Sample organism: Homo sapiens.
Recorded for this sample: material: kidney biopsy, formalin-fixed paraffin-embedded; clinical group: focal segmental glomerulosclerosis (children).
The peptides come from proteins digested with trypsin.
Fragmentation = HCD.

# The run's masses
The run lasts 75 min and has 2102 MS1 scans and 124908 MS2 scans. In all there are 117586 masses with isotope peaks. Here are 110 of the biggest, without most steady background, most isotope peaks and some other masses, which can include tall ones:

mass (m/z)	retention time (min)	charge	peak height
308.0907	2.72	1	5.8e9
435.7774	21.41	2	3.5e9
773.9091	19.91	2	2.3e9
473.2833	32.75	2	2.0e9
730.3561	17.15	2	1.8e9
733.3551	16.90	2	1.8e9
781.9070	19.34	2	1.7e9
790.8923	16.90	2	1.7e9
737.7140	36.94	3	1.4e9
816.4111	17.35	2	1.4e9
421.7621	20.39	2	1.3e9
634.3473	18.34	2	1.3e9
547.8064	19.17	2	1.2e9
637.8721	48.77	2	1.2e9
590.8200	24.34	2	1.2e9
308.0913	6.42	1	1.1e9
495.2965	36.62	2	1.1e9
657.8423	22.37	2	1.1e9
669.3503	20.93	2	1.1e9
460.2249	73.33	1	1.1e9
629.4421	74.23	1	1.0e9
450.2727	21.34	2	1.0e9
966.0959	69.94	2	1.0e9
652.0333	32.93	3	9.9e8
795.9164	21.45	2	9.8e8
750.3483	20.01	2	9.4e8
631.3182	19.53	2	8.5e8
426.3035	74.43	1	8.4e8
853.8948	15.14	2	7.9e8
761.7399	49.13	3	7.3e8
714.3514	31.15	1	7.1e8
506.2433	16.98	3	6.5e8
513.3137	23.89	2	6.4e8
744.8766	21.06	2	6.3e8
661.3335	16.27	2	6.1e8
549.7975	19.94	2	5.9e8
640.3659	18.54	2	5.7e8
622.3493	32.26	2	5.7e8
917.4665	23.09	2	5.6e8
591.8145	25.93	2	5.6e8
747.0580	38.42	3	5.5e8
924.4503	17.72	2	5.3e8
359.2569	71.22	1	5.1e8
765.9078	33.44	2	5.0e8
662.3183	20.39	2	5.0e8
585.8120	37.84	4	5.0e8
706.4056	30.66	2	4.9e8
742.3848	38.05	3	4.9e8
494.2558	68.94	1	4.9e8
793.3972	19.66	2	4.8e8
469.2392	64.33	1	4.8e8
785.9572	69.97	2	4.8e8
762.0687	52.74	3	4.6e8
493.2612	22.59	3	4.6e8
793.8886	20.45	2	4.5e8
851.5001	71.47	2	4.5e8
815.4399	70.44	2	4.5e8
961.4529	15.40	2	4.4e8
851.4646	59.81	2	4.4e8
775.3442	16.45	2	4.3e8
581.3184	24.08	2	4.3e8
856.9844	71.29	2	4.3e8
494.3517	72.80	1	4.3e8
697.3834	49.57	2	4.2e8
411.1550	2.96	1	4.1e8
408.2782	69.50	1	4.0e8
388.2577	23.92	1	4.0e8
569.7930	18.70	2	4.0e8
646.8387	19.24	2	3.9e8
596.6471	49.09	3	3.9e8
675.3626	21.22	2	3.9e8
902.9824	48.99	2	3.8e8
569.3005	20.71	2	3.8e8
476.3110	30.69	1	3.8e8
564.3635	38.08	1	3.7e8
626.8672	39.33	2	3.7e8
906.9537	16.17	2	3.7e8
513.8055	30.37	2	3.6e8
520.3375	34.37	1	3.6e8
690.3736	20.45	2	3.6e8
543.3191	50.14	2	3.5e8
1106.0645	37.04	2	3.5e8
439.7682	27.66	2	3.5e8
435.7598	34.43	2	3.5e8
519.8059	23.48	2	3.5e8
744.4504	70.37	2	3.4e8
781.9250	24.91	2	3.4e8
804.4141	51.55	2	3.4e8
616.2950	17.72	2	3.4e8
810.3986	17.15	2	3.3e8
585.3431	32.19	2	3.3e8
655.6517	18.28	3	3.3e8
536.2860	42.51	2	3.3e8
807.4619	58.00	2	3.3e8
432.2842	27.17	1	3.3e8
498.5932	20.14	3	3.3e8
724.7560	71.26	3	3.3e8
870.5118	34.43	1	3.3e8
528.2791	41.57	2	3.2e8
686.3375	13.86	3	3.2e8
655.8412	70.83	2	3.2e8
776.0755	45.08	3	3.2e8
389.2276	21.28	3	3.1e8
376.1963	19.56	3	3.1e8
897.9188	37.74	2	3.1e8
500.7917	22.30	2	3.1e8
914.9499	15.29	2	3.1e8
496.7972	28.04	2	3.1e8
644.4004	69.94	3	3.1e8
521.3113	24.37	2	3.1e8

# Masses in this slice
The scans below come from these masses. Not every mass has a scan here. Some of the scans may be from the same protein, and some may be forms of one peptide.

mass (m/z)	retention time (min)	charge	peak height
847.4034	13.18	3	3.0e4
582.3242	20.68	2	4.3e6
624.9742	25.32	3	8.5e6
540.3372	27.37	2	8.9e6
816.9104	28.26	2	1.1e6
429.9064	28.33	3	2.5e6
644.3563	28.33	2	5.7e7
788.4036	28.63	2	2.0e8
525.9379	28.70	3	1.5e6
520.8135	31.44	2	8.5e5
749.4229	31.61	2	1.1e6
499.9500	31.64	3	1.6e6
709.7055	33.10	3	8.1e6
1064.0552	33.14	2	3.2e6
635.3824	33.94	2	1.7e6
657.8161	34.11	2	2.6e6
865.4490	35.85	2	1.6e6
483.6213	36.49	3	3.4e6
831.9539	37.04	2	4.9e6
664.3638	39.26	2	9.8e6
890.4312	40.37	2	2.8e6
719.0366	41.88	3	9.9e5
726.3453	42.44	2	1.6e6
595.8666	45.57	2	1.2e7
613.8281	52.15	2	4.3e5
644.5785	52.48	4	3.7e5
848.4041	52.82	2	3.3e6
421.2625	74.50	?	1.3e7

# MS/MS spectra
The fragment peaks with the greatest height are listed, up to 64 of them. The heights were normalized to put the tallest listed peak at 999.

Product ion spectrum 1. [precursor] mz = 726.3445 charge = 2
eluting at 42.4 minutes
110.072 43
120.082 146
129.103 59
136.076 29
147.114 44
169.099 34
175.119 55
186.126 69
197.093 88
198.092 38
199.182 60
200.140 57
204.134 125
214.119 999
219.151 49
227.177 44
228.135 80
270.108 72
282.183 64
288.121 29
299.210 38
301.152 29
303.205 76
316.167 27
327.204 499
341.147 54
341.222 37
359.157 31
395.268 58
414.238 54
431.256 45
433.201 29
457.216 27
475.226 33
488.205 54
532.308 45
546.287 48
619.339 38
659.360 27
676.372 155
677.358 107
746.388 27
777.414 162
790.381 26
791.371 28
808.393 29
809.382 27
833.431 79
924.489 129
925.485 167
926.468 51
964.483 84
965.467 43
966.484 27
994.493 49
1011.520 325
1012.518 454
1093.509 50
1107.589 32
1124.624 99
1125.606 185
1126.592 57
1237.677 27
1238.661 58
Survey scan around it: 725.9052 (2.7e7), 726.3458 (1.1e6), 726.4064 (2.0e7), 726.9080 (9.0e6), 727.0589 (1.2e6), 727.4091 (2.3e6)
Labelled peaks: 175.12: y(1) +R, 433.20: y(3) +EE, 546.29: y(4) +L, 659.36: y(5) +I, 833.43: y(7) +SS, 964.48: y(8) +M, 1093.51: y(9) +E, 288.12: b(3) +[Formyl]-TGT, 359.16: b(4) +A, 488.21: b(5) +E, 270.11: b(3)-H2O, 341.15: b(4)-H2O
Candidates:
1. [Formyl]-TGTAEMSSILEER [40%]
2. anything else [60%]
Source protein: ATP synthase F(1) complex subunit alpha, mitochondrial (ATP5F1A, P25705), if the peptide is right

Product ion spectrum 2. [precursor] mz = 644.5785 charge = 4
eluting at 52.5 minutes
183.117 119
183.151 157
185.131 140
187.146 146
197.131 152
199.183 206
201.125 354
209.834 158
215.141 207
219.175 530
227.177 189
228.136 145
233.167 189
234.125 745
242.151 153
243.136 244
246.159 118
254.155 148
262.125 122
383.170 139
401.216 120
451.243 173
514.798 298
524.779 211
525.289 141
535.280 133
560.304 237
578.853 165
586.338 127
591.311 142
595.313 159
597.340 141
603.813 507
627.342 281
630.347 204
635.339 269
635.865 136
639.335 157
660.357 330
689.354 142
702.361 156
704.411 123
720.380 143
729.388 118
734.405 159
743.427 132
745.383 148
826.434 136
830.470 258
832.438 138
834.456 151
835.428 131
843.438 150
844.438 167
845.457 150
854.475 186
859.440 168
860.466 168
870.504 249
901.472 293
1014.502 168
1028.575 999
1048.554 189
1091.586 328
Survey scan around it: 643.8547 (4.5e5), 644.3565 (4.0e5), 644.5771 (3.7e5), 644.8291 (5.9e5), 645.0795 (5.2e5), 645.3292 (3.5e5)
Labelled peaks: 401.22: y(3) +PER, 630.35: y(5) +SK[Methyl], 844.44: y(7) +DV, 901.47: y(8) +G, 451.24: y(8)++, 1048.55: y(9) +F, 524.78: y(9)++, 560.30: y(10)++ +A, 603.81: y(11)++ +S, 660.36: y(12)++ +L, 826.43: y(7)-H2O
Candidates:
1. VANILHDDC[Carbamidomethyl]AFLSAFGDVSK[Methyl]PER [30%]
2. VANILHDDC[Carbamidomethyl]AFLSAFGD[Methyl]VSKPER [5%]
3. anything else [65%]
These differ only in where the modification sits.
Source protein: Endoplasmic reticulum resident protein 44 (ERP44, Q9BS26), if the peptide is right

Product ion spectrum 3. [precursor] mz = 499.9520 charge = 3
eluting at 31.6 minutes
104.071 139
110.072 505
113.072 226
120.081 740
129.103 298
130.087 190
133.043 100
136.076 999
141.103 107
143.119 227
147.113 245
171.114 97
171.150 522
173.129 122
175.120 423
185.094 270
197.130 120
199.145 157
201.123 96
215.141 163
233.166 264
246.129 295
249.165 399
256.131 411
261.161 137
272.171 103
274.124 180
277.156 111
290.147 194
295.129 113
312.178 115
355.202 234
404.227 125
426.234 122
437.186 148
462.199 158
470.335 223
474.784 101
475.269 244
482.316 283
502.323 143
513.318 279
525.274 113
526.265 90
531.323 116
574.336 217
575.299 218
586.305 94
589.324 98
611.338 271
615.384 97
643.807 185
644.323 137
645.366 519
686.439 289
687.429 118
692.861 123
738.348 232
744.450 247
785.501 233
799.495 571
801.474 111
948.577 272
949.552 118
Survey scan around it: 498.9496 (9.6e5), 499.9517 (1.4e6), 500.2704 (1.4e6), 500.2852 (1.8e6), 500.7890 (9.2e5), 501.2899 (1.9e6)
Labelled peaks: 175.12: y(1) +R, 615.38: y(5), 686.44: y(6) +A, 785.50: y(7) +V, 948.58: y(8) +Y, 474.78: y(8)++, 531.32: y(9)++ +I, 611.34: y(10)++ +C[Carbamidomethyl], 692.86: y(11)++ +Y, 277.16: b(2) +LY, 437.19: b(3) +C[Carbamidomethyl], 133.04: C(cam) immonium, 136.08: Y immonium
Candidates:
1. LYC[Carbamidomethyl]IYVAIGQK[Methyl]R [85%]
2. anything else [15%]
Source protein: ATP synthase F(1) complex subunit alpha, mitochondrial (ATP5F1A, P25705)

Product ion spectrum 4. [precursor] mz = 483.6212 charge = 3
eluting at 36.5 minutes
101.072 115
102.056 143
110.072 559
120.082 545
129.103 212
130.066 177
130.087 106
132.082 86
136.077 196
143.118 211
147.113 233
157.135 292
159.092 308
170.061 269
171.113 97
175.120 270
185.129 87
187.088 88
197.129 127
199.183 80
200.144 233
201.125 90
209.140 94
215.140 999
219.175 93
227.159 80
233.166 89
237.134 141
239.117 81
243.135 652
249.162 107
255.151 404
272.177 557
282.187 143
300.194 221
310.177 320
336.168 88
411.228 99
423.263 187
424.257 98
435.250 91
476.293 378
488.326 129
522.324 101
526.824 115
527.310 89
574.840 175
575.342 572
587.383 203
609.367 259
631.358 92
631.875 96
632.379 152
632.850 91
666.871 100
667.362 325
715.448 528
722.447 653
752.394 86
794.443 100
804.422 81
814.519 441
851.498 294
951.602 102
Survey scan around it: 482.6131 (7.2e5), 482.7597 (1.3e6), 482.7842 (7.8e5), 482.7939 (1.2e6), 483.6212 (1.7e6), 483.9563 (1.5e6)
Labelled peaks: 175.12: y(1) +R, 488.33: y(4) +TVL, 587.38: y(5) +V, 715.45: y(6) +Q, 814.52: y(7) +V, 476.29: y(8)++ +H, 526.82: y(9)++ +T, 575.34: y(10)++ +P, 631.88: y(11)++ +L, 272.18: a(2), 300.19: int. VTV, 336.17: int. PTH, 101.07: Q immonium, 110.07: H immonium, 159.09: W immonium
Candidates:
1. WLPTHVQVTVLR [99%]
Source protein: Rab11 family-interacting protein 5 (RAB11FIP5, Q9BXF6)

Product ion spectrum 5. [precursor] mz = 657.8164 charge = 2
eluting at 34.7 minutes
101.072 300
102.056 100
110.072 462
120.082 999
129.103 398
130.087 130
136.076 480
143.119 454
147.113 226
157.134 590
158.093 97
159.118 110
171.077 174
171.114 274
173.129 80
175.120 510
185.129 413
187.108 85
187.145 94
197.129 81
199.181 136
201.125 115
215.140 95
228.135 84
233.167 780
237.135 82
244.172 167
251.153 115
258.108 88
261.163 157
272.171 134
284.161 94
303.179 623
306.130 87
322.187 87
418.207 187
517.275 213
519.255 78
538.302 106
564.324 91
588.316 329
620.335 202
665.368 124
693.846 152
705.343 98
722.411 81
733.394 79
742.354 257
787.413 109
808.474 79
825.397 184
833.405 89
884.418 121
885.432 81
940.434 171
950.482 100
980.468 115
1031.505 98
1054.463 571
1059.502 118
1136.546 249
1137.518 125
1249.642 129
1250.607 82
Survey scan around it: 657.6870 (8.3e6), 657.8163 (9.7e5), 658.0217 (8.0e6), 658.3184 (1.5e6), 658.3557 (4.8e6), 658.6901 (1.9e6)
Labelled peaks: 175.12: y(1) +R, 322.19: y(2) +F, 564.32: y(4) +EL, 665.37: y(5) +T, 825.40: y(6) +C[Carbamidomethyl], 940.43: y(7) +D, 1054.46: y(8) +N, 261.16: b(2) +FI, 158.09: y(1)-NH3, 233.17: a(2), 102.06: E immonium, 120.08: F immonium
Candidates:
1. FINDC[Carbamidomethyl]TELFR [99%]
Source protein: E3 UFM1-protein ligase 1 (UFL1, O94874)

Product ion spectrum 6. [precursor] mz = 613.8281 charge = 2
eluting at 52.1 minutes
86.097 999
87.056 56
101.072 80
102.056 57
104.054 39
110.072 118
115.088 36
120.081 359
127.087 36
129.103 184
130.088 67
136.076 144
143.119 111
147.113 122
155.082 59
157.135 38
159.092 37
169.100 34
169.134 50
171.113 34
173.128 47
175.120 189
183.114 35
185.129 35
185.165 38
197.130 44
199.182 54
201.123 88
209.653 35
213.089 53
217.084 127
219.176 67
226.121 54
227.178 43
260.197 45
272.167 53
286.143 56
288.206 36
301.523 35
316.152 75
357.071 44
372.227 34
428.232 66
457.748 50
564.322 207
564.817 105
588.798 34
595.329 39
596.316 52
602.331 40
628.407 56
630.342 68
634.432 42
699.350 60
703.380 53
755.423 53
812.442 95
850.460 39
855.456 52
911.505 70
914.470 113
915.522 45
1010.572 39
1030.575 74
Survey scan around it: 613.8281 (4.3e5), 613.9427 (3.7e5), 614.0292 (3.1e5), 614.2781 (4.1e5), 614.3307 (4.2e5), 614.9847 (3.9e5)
Labelled peaks: 175.12: y(1) +R, 699.35: y(5), 812.44: y(6) +L, 911.51: y(7) +V, 1010.57: y(8) +V, 217.08: b(2) +SE, 316.15: b(3) +V, 86.10: L/I immonium, 102.06: E immonium, 120.08: F immonium
Candidates:
1. SEVVLTFFER [99%]
Source protein: PX domain-containing protein 1 (PXDC1, Q5TGL8)

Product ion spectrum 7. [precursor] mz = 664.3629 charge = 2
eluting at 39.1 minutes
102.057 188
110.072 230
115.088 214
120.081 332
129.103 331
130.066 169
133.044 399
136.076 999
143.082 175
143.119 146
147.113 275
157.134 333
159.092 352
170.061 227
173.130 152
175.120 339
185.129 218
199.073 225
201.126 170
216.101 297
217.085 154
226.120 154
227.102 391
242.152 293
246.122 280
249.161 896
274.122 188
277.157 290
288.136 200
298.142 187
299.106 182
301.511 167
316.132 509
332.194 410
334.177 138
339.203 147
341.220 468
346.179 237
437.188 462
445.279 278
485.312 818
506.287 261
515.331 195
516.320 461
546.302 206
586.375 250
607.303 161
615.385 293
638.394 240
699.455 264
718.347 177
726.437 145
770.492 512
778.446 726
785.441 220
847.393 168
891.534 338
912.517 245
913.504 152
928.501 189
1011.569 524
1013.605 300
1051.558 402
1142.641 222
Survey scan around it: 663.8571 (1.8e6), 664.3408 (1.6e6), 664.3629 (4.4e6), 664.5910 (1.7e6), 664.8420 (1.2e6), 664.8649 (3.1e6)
Against scan 3, this peptide measures about 170.12 Da lighter. Shared peaks include that scan's b(2) and b(3). Shifted by that mass: that scan's y(6) to 516.32 (y(5) here), y(7) to 615.39 (y(6) here), y(8) to 778.45 (y(7) here).
Labelled peaks: 147.11: y(1) +K, 332.19: y(3) +GQ, 445.28: y(4) +I, 516.32: y(5) +A, 615.39: y(6) +V, 778.45: y(7) +Y, 891.53: y(8) +I, 1051.56: y(9) +C[Carbamidomethyl], 277.16: b(2) +LY, 437.19: b(3) +C[Carbamidomethyl], 129.10: y(1)-H2O, 249.16: a(2), 334.18: int. YVA, 341.22: int. VAIG, 133.04: C(cam) immonium, 136.08: Y immonium
Candidates:
1. LYC[Carbamidomethyl]IYVAIGQK [99%]
Source protein: ATP synthase F(1) complex subunit alpha, mitochondrial (ATP5F1A, P25705)
Probable second peptide in the scan: AAVLQELATHLHPAEPEEGDSNVAR (4+), giving 143.08: b(2), 175.12: y(1), 242.15: b(3), 546.30: y(5), 718.35: y(7), 847.39: y(8)

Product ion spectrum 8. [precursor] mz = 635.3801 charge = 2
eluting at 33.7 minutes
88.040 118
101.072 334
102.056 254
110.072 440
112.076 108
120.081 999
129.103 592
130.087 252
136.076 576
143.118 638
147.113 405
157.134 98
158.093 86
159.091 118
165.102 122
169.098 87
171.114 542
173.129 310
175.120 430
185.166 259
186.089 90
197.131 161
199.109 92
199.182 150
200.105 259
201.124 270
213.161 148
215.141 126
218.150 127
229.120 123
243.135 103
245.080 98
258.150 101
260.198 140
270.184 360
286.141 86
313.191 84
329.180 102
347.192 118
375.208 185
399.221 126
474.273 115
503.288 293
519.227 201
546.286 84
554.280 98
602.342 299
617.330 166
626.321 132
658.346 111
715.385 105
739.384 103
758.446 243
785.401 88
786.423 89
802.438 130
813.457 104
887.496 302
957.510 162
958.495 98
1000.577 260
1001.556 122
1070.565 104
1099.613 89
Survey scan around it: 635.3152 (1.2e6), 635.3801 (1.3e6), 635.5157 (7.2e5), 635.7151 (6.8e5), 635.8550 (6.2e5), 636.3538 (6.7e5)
Labelled peaks: 147.11: y(1) +K, 218.15: y(2) +A, 347.19: y(3) +E, 503.29: y(5) +GV, 602.34: y(6) +V, 758.45: y(7) +K[Formyl], 887.50: y(8) +E, 1000.58: y(9) +L, 171.11: b(2) +GI, 270.18: b(3) +V, 129.10: y(1)-H2O, 130.09: y(1)-NH3, 201.12: y(2)-NH3, 329.18: y(3)-H2O, 143.12: a(2), 286.14: int. GVE, 313.19: int. K[Formyl]VG, 102.06: E immonium
Candidates:
1. GIVLEK[Formyl]VGVEAK [90%]
Source protein: Small ribosomal subunit protein uS12 (RPS23, P62266)

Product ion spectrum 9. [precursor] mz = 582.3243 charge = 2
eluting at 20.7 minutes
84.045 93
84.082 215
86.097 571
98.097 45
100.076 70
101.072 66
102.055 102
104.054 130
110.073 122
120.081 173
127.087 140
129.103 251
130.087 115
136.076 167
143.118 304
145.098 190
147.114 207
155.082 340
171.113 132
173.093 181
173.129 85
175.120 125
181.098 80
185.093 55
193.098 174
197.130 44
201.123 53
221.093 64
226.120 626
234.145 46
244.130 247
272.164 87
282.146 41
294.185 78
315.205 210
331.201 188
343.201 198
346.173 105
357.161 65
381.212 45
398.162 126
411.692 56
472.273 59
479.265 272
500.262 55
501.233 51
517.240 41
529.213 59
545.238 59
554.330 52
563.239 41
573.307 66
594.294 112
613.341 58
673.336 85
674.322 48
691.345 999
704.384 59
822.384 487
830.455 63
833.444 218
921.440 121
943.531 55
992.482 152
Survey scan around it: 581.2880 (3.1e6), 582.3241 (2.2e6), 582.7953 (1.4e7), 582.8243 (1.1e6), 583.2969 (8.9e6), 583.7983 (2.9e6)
Labelled peaks: 147.11: y(1) +K, 234.15: y(2) +S, 331.20: y(3) +P, 830.46: y(7), 943.53: y(8) +L, 472.27: y(8)++, 221.09: b(2) +GY, 704.38: b(6), 833.44: b(7) +E, 129.10: y(1)-H2O, 130.09: y(1)-NH3, 500.26: b(9)-H2O++, 193.10: a(2), 573.31: precursor-H2O++, 84.05: E-H2O immonium, 84.08: K-NH3 immonium, 86.10: L/I immonium, 102.06: E immonium, 136.08: Y immonium
Candidates:
1. GYLDK[Methyl]LEPSK [35%]
2. GYLD[Methyl]KLEPSK [10%]
3. GYLDKLE[Methyl]PSK [5%]
4. anything else [50%]
These differ only in where the modification sits.
Source protein: ATP synthase F(1) complex subunit alpha, mitochondrial (ATP5F1A, P25705), if the peptide is right

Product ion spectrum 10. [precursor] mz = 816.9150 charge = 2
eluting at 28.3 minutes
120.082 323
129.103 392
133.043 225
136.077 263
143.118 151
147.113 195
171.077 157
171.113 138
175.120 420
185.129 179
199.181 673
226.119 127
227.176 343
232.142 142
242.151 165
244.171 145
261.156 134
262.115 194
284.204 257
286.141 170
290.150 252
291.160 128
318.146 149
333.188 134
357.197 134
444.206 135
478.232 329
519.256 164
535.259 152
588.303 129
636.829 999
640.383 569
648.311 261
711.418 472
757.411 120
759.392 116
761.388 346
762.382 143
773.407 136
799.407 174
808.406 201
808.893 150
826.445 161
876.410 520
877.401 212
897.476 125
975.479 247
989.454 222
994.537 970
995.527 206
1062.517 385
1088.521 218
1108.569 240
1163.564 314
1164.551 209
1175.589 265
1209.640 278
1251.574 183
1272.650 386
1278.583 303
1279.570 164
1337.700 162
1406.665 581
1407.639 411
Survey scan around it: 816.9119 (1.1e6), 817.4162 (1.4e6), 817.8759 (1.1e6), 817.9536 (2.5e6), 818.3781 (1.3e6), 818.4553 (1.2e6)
Labelled peaks: 175.12: y(1) +R, 232.14: y(2) +G, 333.19: y(3) +T, 519.26: y(4) +E[Carbamidomethyl], 761.39: y(6) +LE, 876.41: y(7) +D, 975.48: y(8) +V, 1062.52: y(9) +S, 1163.56: y(10) +T, 1278.58: y(11) +D, 1406.67: y(13) +GA, 227.18: b(2) +IL, 284.20: b(3) +G, 757.41: b(8), 199.18: a(2), 808.41: precursor-NH3++, 242.15: int. LGA
Candidates:
1. ILGADTSVDLEE[Carbamidomethyl]TGR [85%]
2. anything else [15%]
Source protein: ATP synthase F(1) complex subunit alpha, mitochondrial (ATP5F1A, P25705)

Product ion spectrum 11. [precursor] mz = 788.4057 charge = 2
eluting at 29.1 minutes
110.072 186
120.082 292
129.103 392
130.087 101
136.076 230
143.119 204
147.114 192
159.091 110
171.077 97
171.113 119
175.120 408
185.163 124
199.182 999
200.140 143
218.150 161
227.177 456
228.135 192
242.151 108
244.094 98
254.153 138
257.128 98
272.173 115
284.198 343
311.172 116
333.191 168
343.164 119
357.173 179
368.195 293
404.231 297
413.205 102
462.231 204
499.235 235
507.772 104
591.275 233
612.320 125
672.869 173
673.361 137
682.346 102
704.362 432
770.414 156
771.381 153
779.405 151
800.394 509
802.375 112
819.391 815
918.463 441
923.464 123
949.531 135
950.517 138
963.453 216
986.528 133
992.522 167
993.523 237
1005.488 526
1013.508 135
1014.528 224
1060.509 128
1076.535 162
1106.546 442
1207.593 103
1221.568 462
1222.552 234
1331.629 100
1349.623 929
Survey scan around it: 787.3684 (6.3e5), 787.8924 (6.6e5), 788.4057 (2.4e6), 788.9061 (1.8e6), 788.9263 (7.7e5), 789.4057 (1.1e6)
Relative to scan 10, the neutral mass is about 57.02 Da lighter. Shared peaks include scan 10's b(2), b(3), y(1) and y(3). Shifted by that mass: that scan's y(4) to 462.23, y(6) to 704.36, y(7) to 819.39, y(8) to 918.46, y(9) to 1005.49.
Labelled peaks: 175.12: y(1) +R, 333.19: y(3) +TG, 462.23: y(4) +E, 591.28: y(5) +E, 704.36: y(6) +L, 819.39: y(7) +D, 918.46: y(8) +V, 1005.49: y(9) +S, 1106.55: y(10) +T, 1221.57: y(11) +D, 1349.62: y(13) +GA, 227.18: b(2) +IL, 284.20: b(3) +G, 1331.63: y(13)-H2O, 199.18: a(2), 779.41: precursor-H2O++, 143.12: int. LG-CO, 171.11: int. LG, 242.15: int. LGA, 244.09: int. GAD
Candidates:
1. ILGADTSVDLEETGR [99%]
Source protein: ATP synthase F(1) complex subunit alpha, mitochondrial (ATP5F1A, P25705)

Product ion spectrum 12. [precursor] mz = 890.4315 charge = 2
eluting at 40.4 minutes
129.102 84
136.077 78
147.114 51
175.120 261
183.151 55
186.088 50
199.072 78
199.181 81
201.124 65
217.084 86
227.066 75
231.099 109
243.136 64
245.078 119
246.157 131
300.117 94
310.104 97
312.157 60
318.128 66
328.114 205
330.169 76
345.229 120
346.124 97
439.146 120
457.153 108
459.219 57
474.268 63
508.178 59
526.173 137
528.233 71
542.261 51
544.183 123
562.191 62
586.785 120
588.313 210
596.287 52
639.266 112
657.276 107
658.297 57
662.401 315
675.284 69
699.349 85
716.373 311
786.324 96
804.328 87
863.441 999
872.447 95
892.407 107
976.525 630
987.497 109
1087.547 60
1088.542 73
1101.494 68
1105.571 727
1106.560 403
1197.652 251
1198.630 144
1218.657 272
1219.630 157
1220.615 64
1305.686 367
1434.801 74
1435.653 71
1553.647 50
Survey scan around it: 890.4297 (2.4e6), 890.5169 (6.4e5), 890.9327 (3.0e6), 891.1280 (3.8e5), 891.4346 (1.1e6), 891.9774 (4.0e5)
Labelled peaks: 175.12: y(1) +R, 246.16: y(2) +A, 345.23: y(3) +V, 474.27: y(4) +E, 588.31: y(5) +N, 716.37: y(6) +Q, 863.44: y(7) +F, 976.53: y(8) +I, 1105.57: y(9) +E, 1218.66: y(10) +L, 1305.69: y(11) +S, 245.08: b(2) +ED, 346.12: b(3) +T, 675.28: b(6) +ESL, 804.33: b(7) +E, 699.35: y(6)-NH3, 1087.55: y(9)-H2O, 1088.54: y(9)-NH3, 227.07: b(2)-H2O, 328.11: b(3)-H2O, 457.15: b(4)-H2O, 657.28: b(6)-H2O, 786.32: b(7)-H2O, 217.08: a(2), 318.13: a(3), 201.12: int. SL, 231.10: int. TE, 243.14: int. LE, 312.16: int. ESL-H2O, 330.17: int. ESL
Candidates:
1. EDTESLEIFQNEVAR [99%]
Source protein: Endoplasmic reticulum resident protein 44 (ERP44, Q9BS26)

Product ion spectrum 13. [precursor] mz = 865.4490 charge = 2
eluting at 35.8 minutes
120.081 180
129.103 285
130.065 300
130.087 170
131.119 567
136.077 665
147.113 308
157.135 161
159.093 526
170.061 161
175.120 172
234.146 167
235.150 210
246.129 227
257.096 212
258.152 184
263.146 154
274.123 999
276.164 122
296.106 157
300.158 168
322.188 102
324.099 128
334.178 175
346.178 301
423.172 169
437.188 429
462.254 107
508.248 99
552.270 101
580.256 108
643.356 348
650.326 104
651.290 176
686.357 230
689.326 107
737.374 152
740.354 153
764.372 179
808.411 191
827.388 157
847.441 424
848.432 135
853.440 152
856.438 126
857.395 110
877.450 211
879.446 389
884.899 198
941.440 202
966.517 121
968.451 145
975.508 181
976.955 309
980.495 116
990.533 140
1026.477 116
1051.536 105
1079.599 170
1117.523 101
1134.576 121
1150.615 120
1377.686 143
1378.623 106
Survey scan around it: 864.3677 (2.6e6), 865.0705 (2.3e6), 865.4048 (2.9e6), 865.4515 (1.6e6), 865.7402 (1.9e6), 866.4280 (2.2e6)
Labelled peaks: 147.11: y(1) +K, 234.15: y(2) +S, 462.25: y(4) +DL, 740.35: y(6) +YD, 853.44: y(7) +I, 966.52: y(8) +I, 1079.60: y(9) +L, 1150.62: y(10) +A, 580.26: b(5), 651.29: b(6) +A, 764.37: b(7) +L, 877.45: b(8) +I, 990.53: b(9) +I, 129.10: y(1)-H2O, 130.09: y(1)-NH3, 856.44: precursor-H2O++, 322.19: int. HAL, 136.08: Y immonium
Candidates:
1. [Formyl]-DNGKHALIIYDDLSK [50%]
2. DNGK[Formyl]HALIIYDDLSK [35%]
3. anything else [15%]
These differ only in where the modification sits.
Source protein: ATP synthase F(1) complex subunit alpha, mitochondrial (ATP5F1A, P25705)

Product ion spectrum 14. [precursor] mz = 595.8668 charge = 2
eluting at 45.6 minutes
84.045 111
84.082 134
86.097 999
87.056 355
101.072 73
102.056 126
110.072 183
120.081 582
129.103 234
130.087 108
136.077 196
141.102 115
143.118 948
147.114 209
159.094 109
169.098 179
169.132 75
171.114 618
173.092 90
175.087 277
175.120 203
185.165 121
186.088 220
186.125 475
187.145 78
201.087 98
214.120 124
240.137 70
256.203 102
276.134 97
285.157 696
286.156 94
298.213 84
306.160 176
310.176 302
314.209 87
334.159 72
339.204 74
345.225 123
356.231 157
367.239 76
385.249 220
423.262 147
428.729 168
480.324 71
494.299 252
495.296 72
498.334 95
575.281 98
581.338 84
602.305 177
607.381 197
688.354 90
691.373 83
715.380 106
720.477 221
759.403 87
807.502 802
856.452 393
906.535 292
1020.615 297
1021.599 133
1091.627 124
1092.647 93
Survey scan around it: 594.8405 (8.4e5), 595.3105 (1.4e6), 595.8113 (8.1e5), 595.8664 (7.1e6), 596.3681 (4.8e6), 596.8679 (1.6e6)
Labelled peaks: 147.11: y(1) +K, 310.18: y(2) +Y, 423.26: y(3) +L, 494.30: y(4) +A, 607.38: y(5) +L, 720.48: y(6) +L, 807.50: y(7) +S, 1020.62: y(9) +NV, 171.11: b(2) +VA, 285.16: b(3) +N, 129.10: y(1)-H2O, 130.09: y(1)-NH3, 143.12: a(2), 186.09: int. AN, 186.13: int. NV-CO, 214.12: int. NV, 298.21: int. LLA, 314.21: int. SLL, 84.08: K-NH3 immonium, 86.10: L/I immonium, 87.06: N immonium, 136.08: Y immonium
Candidates:
1. VANVSLLALYK [99%]
Source protein: Small ribosomal subunit protein uS12 (RPS23, P62266)

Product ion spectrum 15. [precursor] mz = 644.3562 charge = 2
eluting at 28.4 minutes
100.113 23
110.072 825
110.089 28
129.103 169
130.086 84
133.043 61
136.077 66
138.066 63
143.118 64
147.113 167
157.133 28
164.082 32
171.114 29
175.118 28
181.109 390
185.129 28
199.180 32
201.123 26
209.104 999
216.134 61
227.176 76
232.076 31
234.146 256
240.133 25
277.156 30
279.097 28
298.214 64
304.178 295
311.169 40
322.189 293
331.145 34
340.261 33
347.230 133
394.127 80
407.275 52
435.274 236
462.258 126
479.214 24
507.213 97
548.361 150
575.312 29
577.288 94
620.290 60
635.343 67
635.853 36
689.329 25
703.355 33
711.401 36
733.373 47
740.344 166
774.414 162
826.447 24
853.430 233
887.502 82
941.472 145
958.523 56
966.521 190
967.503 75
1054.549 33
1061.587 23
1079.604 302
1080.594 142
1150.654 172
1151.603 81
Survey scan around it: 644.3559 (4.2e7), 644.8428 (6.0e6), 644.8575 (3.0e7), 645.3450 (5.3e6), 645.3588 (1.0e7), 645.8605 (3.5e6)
Labelled peaks: 147.11: y(1) +K, 234.15: y(2) +S, 347.23: y(3) +L, 462.26: y(4) +D, 577.29: y(5) +D, 740.34: y(6) +Y, 853.43: y(7) +I, 966.52: y(8) +I, 1079.60: y(9) +L, 1150.65: y(10) +A, 209.10: b(2) +HA, 322.19: b(3) +L, 435.27: b(4) +I, 548.36: b(5) +I, 826.45: b(7) +YD, 941.47: b(8) +D, 1054.55: b(9) +L, 129.10: y(1)-H2O, 130.09: y(1)-NH3, 216.13: y(2)-H2O, 1061.59: y(9)-H2O, 304.18: b(3)-H2O, 181.11: a(2), 407.28: a(4), 635.34: precursor-H2O++, 157.13: int. AL-CO, 185.13: int. AL, 199.18: int. LI-CO, 201.12: int. LS, 227.18: int. LI, 277.16: int. IY, 279.10: int. YD, 298.21: int. ALI, 340.26: int. LII, 394.13: int. YDD, 507.21: int. IYDD, 110.07: H immonium, 136.08: Y immonium
Candidates:
1. HALIIYDDLSK [99%]
Source protein: ATP synthase F(1) complex subunit alpha, mitochondrial (ATP5F1A, P25705)

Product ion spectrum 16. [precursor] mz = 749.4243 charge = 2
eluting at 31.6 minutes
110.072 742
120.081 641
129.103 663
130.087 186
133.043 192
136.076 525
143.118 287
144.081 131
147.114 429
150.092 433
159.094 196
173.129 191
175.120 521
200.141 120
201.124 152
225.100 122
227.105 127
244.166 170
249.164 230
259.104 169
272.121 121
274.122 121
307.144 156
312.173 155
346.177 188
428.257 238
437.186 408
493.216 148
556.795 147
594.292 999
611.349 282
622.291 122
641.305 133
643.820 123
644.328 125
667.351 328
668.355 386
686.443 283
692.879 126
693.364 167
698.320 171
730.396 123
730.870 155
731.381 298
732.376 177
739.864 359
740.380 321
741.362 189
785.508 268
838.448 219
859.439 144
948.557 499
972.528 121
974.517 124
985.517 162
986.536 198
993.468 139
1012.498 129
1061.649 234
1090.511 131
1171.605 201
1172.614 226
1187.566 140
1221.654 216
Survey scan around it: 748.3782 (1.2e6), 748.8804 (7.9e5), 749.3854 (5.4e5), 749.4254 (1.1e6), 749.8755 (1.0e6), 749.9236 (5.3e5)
Same neutral mass as scan 3, at another charge and at about the same time. Recurring here: scan 3's b(3), y(1), y(6), y(7), y(8) and y(10)++.
Labelled peaks: 175.12: y(1) +R, 686.44: y(6), 785.51: y(7) +V, 948.56: y(8) +Y, 1061.65: y(9) +I, 1221.65: y(10) +C[Carbamidomethyl], 611.35: y(10)++, 692.88: y(11)++ +Y, 437.19: b(3) +LYC[Carbamidomethyl], 428.26: y(3)-NH3, 249.16: a(2), 133.04: C(cam) immonium, 136.08: Y immonium
Candidates:
1. LYC[Carbamidomethyl]IYVAIGQK[Methyl]R [85%]
2. anything else [15%]
Source protein: ATP synthase F(1) complex subunit alpha, mitochondrial (ATP5F1A, P25705)

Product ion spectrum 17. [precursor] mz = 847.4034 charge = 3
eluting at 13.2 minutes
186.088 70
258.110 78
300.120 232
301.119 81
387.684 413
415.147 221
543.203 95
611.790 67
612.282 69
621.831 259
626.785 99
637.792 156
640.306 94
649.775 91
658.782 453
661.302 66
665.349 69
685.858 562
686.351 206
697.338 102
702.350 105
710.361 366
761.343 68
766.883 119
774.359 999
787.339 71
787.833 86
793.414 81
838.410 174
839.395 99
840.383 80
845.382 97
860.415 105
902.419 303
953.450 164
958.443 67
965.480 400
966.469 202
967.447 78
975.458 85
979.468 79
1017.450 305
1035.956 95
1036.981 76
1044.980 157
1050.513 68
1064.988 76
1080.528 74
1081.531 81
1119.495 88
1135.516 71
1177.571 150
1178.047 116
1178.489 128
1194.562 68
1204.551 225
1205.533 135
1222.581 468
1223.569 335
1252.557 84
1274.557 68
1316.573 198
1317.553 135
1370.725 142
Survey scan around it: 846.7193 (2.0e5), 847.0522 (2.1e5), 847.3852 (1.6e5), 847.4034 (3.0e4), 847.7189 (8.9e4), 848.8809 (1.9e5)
Labelled peaks: -
Candidates: no reliable match

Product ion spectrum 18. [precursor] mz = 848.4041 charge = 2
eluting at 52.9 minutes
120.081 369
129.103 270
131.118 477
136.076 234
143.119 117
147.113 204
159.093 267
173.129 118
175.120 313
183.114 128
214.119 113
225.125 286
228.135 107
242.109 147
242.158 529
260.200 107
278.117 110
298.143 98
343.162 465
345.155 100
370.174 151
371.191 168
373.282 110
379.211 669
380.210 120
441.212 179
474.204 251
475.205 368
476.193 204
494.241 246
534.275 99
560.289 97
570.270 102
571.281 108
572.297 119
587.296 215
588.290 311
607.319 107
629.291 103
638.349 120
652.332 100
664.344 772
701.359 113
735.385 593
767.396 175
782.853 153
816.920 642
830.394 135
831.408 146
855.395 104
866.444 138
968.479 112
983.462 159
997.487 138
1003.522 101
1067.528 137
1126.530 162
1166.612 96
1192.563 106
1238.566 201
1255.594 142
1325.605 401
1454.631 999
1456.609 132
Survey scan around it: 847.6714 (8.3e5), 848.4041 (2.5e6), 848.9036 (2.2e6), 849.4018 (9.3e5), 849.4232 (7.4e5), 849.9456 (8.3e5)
Labelled peaks: 147.11: y(1) +K, 260.20: y(2) +L, 638.35: y(6), 767.40: y(7) +E, 997.49: y(9) +MV, 1126.53: y(10) +E, 1255.59: y(11) +E, 242.11: b(2) +[Formyl]-NV, 370.17: b(3) +Q, 441.21: b(4) +A, 129.10: y(1)-H2O, 1238.57: y(11)-NH3, 214.12: a(2), 120.08: F immonium
Candidates:
1. [Formyl]-NVQAEEMVEFSSGLK [85%]
2. anything else [15%]
Source protein: ATP synthase F(1) complex subunit alpha, mitochondrial (ATP5F1A, P25705)

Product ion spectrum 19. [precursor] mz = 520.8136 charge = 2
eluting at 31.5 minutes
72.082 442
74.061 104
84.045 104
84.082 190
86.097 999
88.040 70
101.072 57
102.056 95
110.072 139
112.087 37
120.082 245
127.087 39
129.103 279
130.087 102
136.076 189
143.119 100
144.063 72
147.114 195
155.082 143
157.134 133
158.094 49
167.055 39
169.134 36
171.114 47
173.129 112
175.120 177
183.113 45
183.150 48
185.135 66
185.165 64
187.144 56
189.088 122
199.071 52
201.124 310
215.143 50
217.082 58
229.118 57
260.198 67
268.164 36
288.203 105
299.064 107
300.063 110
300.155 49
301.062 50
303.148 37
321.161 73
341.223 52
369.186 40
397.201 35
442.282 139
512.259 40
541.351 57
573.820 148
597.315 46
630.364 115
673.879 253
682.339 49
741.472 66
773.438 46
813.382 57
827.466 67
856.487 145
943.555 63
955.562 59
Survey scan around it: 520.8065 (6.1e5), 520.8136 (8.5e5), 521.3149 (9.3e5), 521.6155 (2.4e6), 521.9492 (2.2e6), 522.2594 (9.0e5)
Labelled peaks: -
Candidates: unknown

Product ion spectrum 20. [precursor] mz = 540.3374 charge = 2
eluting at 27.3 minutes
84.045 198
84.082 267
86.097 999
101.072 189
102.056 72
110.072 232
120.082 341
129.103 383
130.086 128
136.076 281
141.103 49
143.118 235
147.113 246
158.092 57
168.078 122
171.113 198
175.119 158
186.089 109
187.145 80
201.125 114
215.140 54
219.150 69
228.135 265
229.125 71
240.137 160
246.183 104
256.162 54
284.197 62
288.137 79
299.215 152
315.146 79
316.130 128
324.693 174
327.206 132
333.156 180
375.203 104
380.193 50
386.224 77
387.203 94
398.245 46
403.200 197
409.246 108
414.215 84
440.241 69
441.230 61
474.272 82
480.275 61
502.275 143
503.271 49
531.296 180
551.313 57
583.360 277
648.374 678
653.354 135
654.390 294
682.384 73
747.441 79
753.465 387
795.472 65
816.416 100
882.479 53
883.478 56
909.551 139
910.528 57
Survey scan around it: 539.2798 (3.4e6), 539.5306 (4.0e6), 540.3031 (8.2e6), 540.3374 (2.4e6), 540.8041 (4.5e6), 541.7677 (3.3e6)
Labelled peaks: 175.12: y(1) +R, 583.36: y(5), 654.39: y(6) +A, 753.47: y(7) +V, 909.55: y(9) +GV, 171.11: b(2) +VA, 228.14: b(3) +G, 327.21: b(4) +V, 158.09: y(1)-NH3, 143.12: a(2), 86.10: L/I immonium
Candidates:
1. VAGVVAPTLPR [99%]
Source protein: ATP-dependent DNA helicase Q1 (RECQL, P46063)
Probable second peptide in the scan: QGFVPAAYVK (2+), giving 147.11: y(1), 186.09: b(2), 246.18: y(2), 333.16: b(3), 409.25: y(3), 648.37: y(6), 747.44: y(7)

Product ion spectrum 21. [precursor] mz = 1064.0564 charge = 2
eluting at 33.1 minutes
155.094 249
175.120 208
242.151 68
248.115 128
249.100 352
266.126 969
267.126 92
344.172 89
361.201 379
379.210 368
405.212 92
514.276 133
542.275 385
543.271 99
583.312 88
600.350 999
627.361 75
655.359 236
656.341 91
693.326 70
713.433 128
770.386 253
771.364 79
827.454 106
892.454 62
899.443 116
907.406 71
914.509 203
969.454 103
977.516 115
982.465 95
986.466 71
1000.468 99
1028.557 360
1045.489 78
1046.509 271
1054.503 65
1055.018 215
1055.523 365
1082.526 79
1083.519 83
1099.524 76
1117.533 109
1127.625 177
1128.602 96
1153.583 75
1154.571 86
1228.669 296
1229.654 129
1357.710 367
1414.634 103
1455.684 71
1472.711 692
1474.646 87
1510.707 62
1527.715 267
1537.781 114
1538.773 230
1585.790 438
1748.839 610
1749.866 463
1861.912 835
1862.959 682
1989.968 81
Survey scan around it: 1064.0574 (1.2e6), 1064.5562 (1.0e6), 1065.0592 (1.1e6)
Labelled peaks: 175.12: y(1) +R, 600.35: y(5), 713.43: y(6) +I, 914.51: y(8) +SN, 1028.56: y(9) +N, 1127.63: y(10) +V, 1228.67: y(11) +T, 1357.71: y(12) +E, 266.13: b(2) +HQ, 379.21: b(3) +L, 542.28: b(4) +Y, 655.36: b(5) +I, 770.39: b(6) +D, 899.44: b(7) +E, 1000.47: b(8) +T, 583.31: y(5)-NH3, 248.12: b(2)-H2O, 249.10: b(2)-NH3, 361.20: b(3)-H2O, 982.47: b(8)-H2O, 1082.53: b(9)-NH3, 1510.71: b(13)-NH3, 514.28: a(4), 627.36: a(5), 1055.52: precursor-NH3++, 242.15: int. QL, 405.21: int. QLY
Candidates:
1. HQLYIDETVNSNIPTNLR [99%]
Source protein: Fibrinogen beta chain (FGB, P02675)

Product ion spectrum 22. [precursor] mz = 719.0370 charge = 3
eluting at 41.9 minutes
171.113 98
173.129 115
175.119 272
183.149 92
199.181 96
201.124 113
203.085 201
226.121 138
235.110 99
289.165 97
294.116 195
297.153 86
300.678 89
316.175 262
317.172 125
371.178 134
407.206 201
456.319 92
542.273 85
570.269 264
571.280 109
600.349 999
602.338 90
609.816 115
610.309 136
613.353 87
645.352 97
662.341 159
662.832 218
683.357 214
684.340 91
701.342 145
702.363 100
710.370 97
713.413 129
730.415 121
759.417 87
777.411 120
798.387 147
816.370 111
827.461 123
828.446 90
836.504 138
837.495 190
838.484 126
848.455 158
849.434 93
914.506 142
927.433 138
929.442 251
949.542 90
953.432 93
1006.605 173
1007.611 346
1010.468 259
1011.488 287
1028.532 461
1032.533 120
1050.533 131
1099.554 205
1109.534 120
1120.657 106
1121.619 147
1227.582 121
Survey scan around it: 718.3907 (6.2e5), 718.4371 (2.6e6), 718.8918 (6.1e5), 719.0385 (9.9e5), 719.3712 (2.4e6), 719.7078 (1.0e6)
Compared with scan 21, the neutral mass is about 27.99 Da heavier. Recurring here: that scan's y(1), y(5) and y(8). Moved by the same mass: that scan's b(2) to 294.12, b(3) to 407.21, b(4) to 570.27, b(5) to 683.36, b(6) to 798.39.
Labelled peaks: 175.12: y(1) +R, 600.35: y(5), 300.68: y(5)++, 827.46: y(7) +NI, 914.51: y(8) +S, 1028.53: y(9) +N, 294.12: b(2) +[Formyl]-HQ, 407.21: b(3) +L, 570.27: b(4) +Y, 683.36: b(5) +I, 798.39: b(6) +D, 927.43: b(7) +E, 1010.47: b(8)-H2O, 1109.53: b(9)-H2O, 542.27: a(4)
Candidates:
1. [Formyl]-HQLYIDETVNSNIPTNLR [80%]
2. anything else [20%]
Source protein: Fibrinogen beta chain (FGB, P02675), if the peptide is right

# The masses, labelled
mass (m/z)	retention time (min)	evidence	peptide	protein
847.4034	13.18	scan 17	unknown	-
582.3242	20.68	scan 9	GYLDK[Methyl]LEPSK (only a guess)	ATP5F1A, if the peptide is right
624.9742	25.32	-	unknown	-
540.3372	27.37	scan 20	VAGVVAPTLPR	RECQL
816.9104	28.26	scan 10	ILGADTSVDLEE[Carbamidomethyl]TGR	ATP5F1A
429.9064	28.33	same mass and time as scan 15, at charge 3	HALIIYDDLSK	ATP5F1A
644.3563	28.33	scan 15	HALIIYDDLSK	ATP5F1A
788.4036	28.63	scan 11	ILGADTSVDLEETGR	ATP5F1A
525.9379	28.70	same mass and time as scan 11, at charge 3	ILGADTSVDLEETGR	ATP5F1A
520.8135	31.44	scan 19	unknown	-
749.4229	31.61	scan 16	LYC[Carbamidomethyl]IYVAIGQK[Methyl]R	ATP5F1A
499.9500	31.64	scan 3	LYC[Carbamidomethyl]IYVAIGQK[Methyl]R	ATP5F1A
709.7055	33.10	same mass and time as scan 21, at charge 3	HQLYIDETVNSNIPTNLR	FGB
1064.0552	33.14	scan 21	HQLYIDETVNSNIPTNLR	FGB
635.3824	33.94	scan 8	GIVLEK[Formyl]VGVEAK	RPS23
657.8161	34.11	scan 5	FINDC[Carbamidomethyl]TELFR	UFL1
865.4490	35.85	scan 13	[Formyl]-DNGKHALIIYDDLSK (site uncertain)	ATP5F1A
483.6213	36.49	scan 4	WLPTHVQVTVLR	RAB11FIP5
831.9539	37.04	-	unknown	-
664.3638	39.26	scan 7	LYC[Carbamidomethyl]IYVAIGQK	ATP5F1A
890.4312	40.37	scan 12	EDTESLEIFQNEVAR	ERP44
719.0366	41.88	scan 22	[Formyl]-HQLYIDETVNSNIPTNLR (uncertain)	FGB, if the peptide is right
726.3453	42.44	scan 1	[Formyl]-TGTAEMSSILEER (only a guess)	ATP5F1A, if the peptide is right
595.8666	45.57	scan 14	VANVSLLALYK	RPS23
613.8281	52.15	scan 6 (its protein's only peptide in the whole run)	SEVVLTFFER	PXDC1 (rests on one peptide)
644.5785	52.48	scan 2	VANILHDDC[Carbamidomethyl]AFLSAFGDVSK[Methyl]PER (only a guess)	ERP44, if the peptide is right
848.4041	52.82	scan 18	[Formyl]-NVQAEEMVEFSSGLK	ATP5F1A
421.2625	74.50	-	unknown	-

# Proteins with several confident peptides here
- Scans 3, 7, 10, 11, 13, 15, 16 and 18: 6 peptides of ATP synthase F(1) complex subunit alpha, mitochondrial (ATP5F1A, P25705). These scans cover residues 59-73, 89-103, 242-253 and 302-316 of its 553 residues. Scans 1 and 9 may belong here too.
- Scans 8 and 14: 2 peptides of Small ribosomal subunit protein uS12 (RPS23, P62266). These scans cover residues 49-60 and 125-135 of its 143 residues.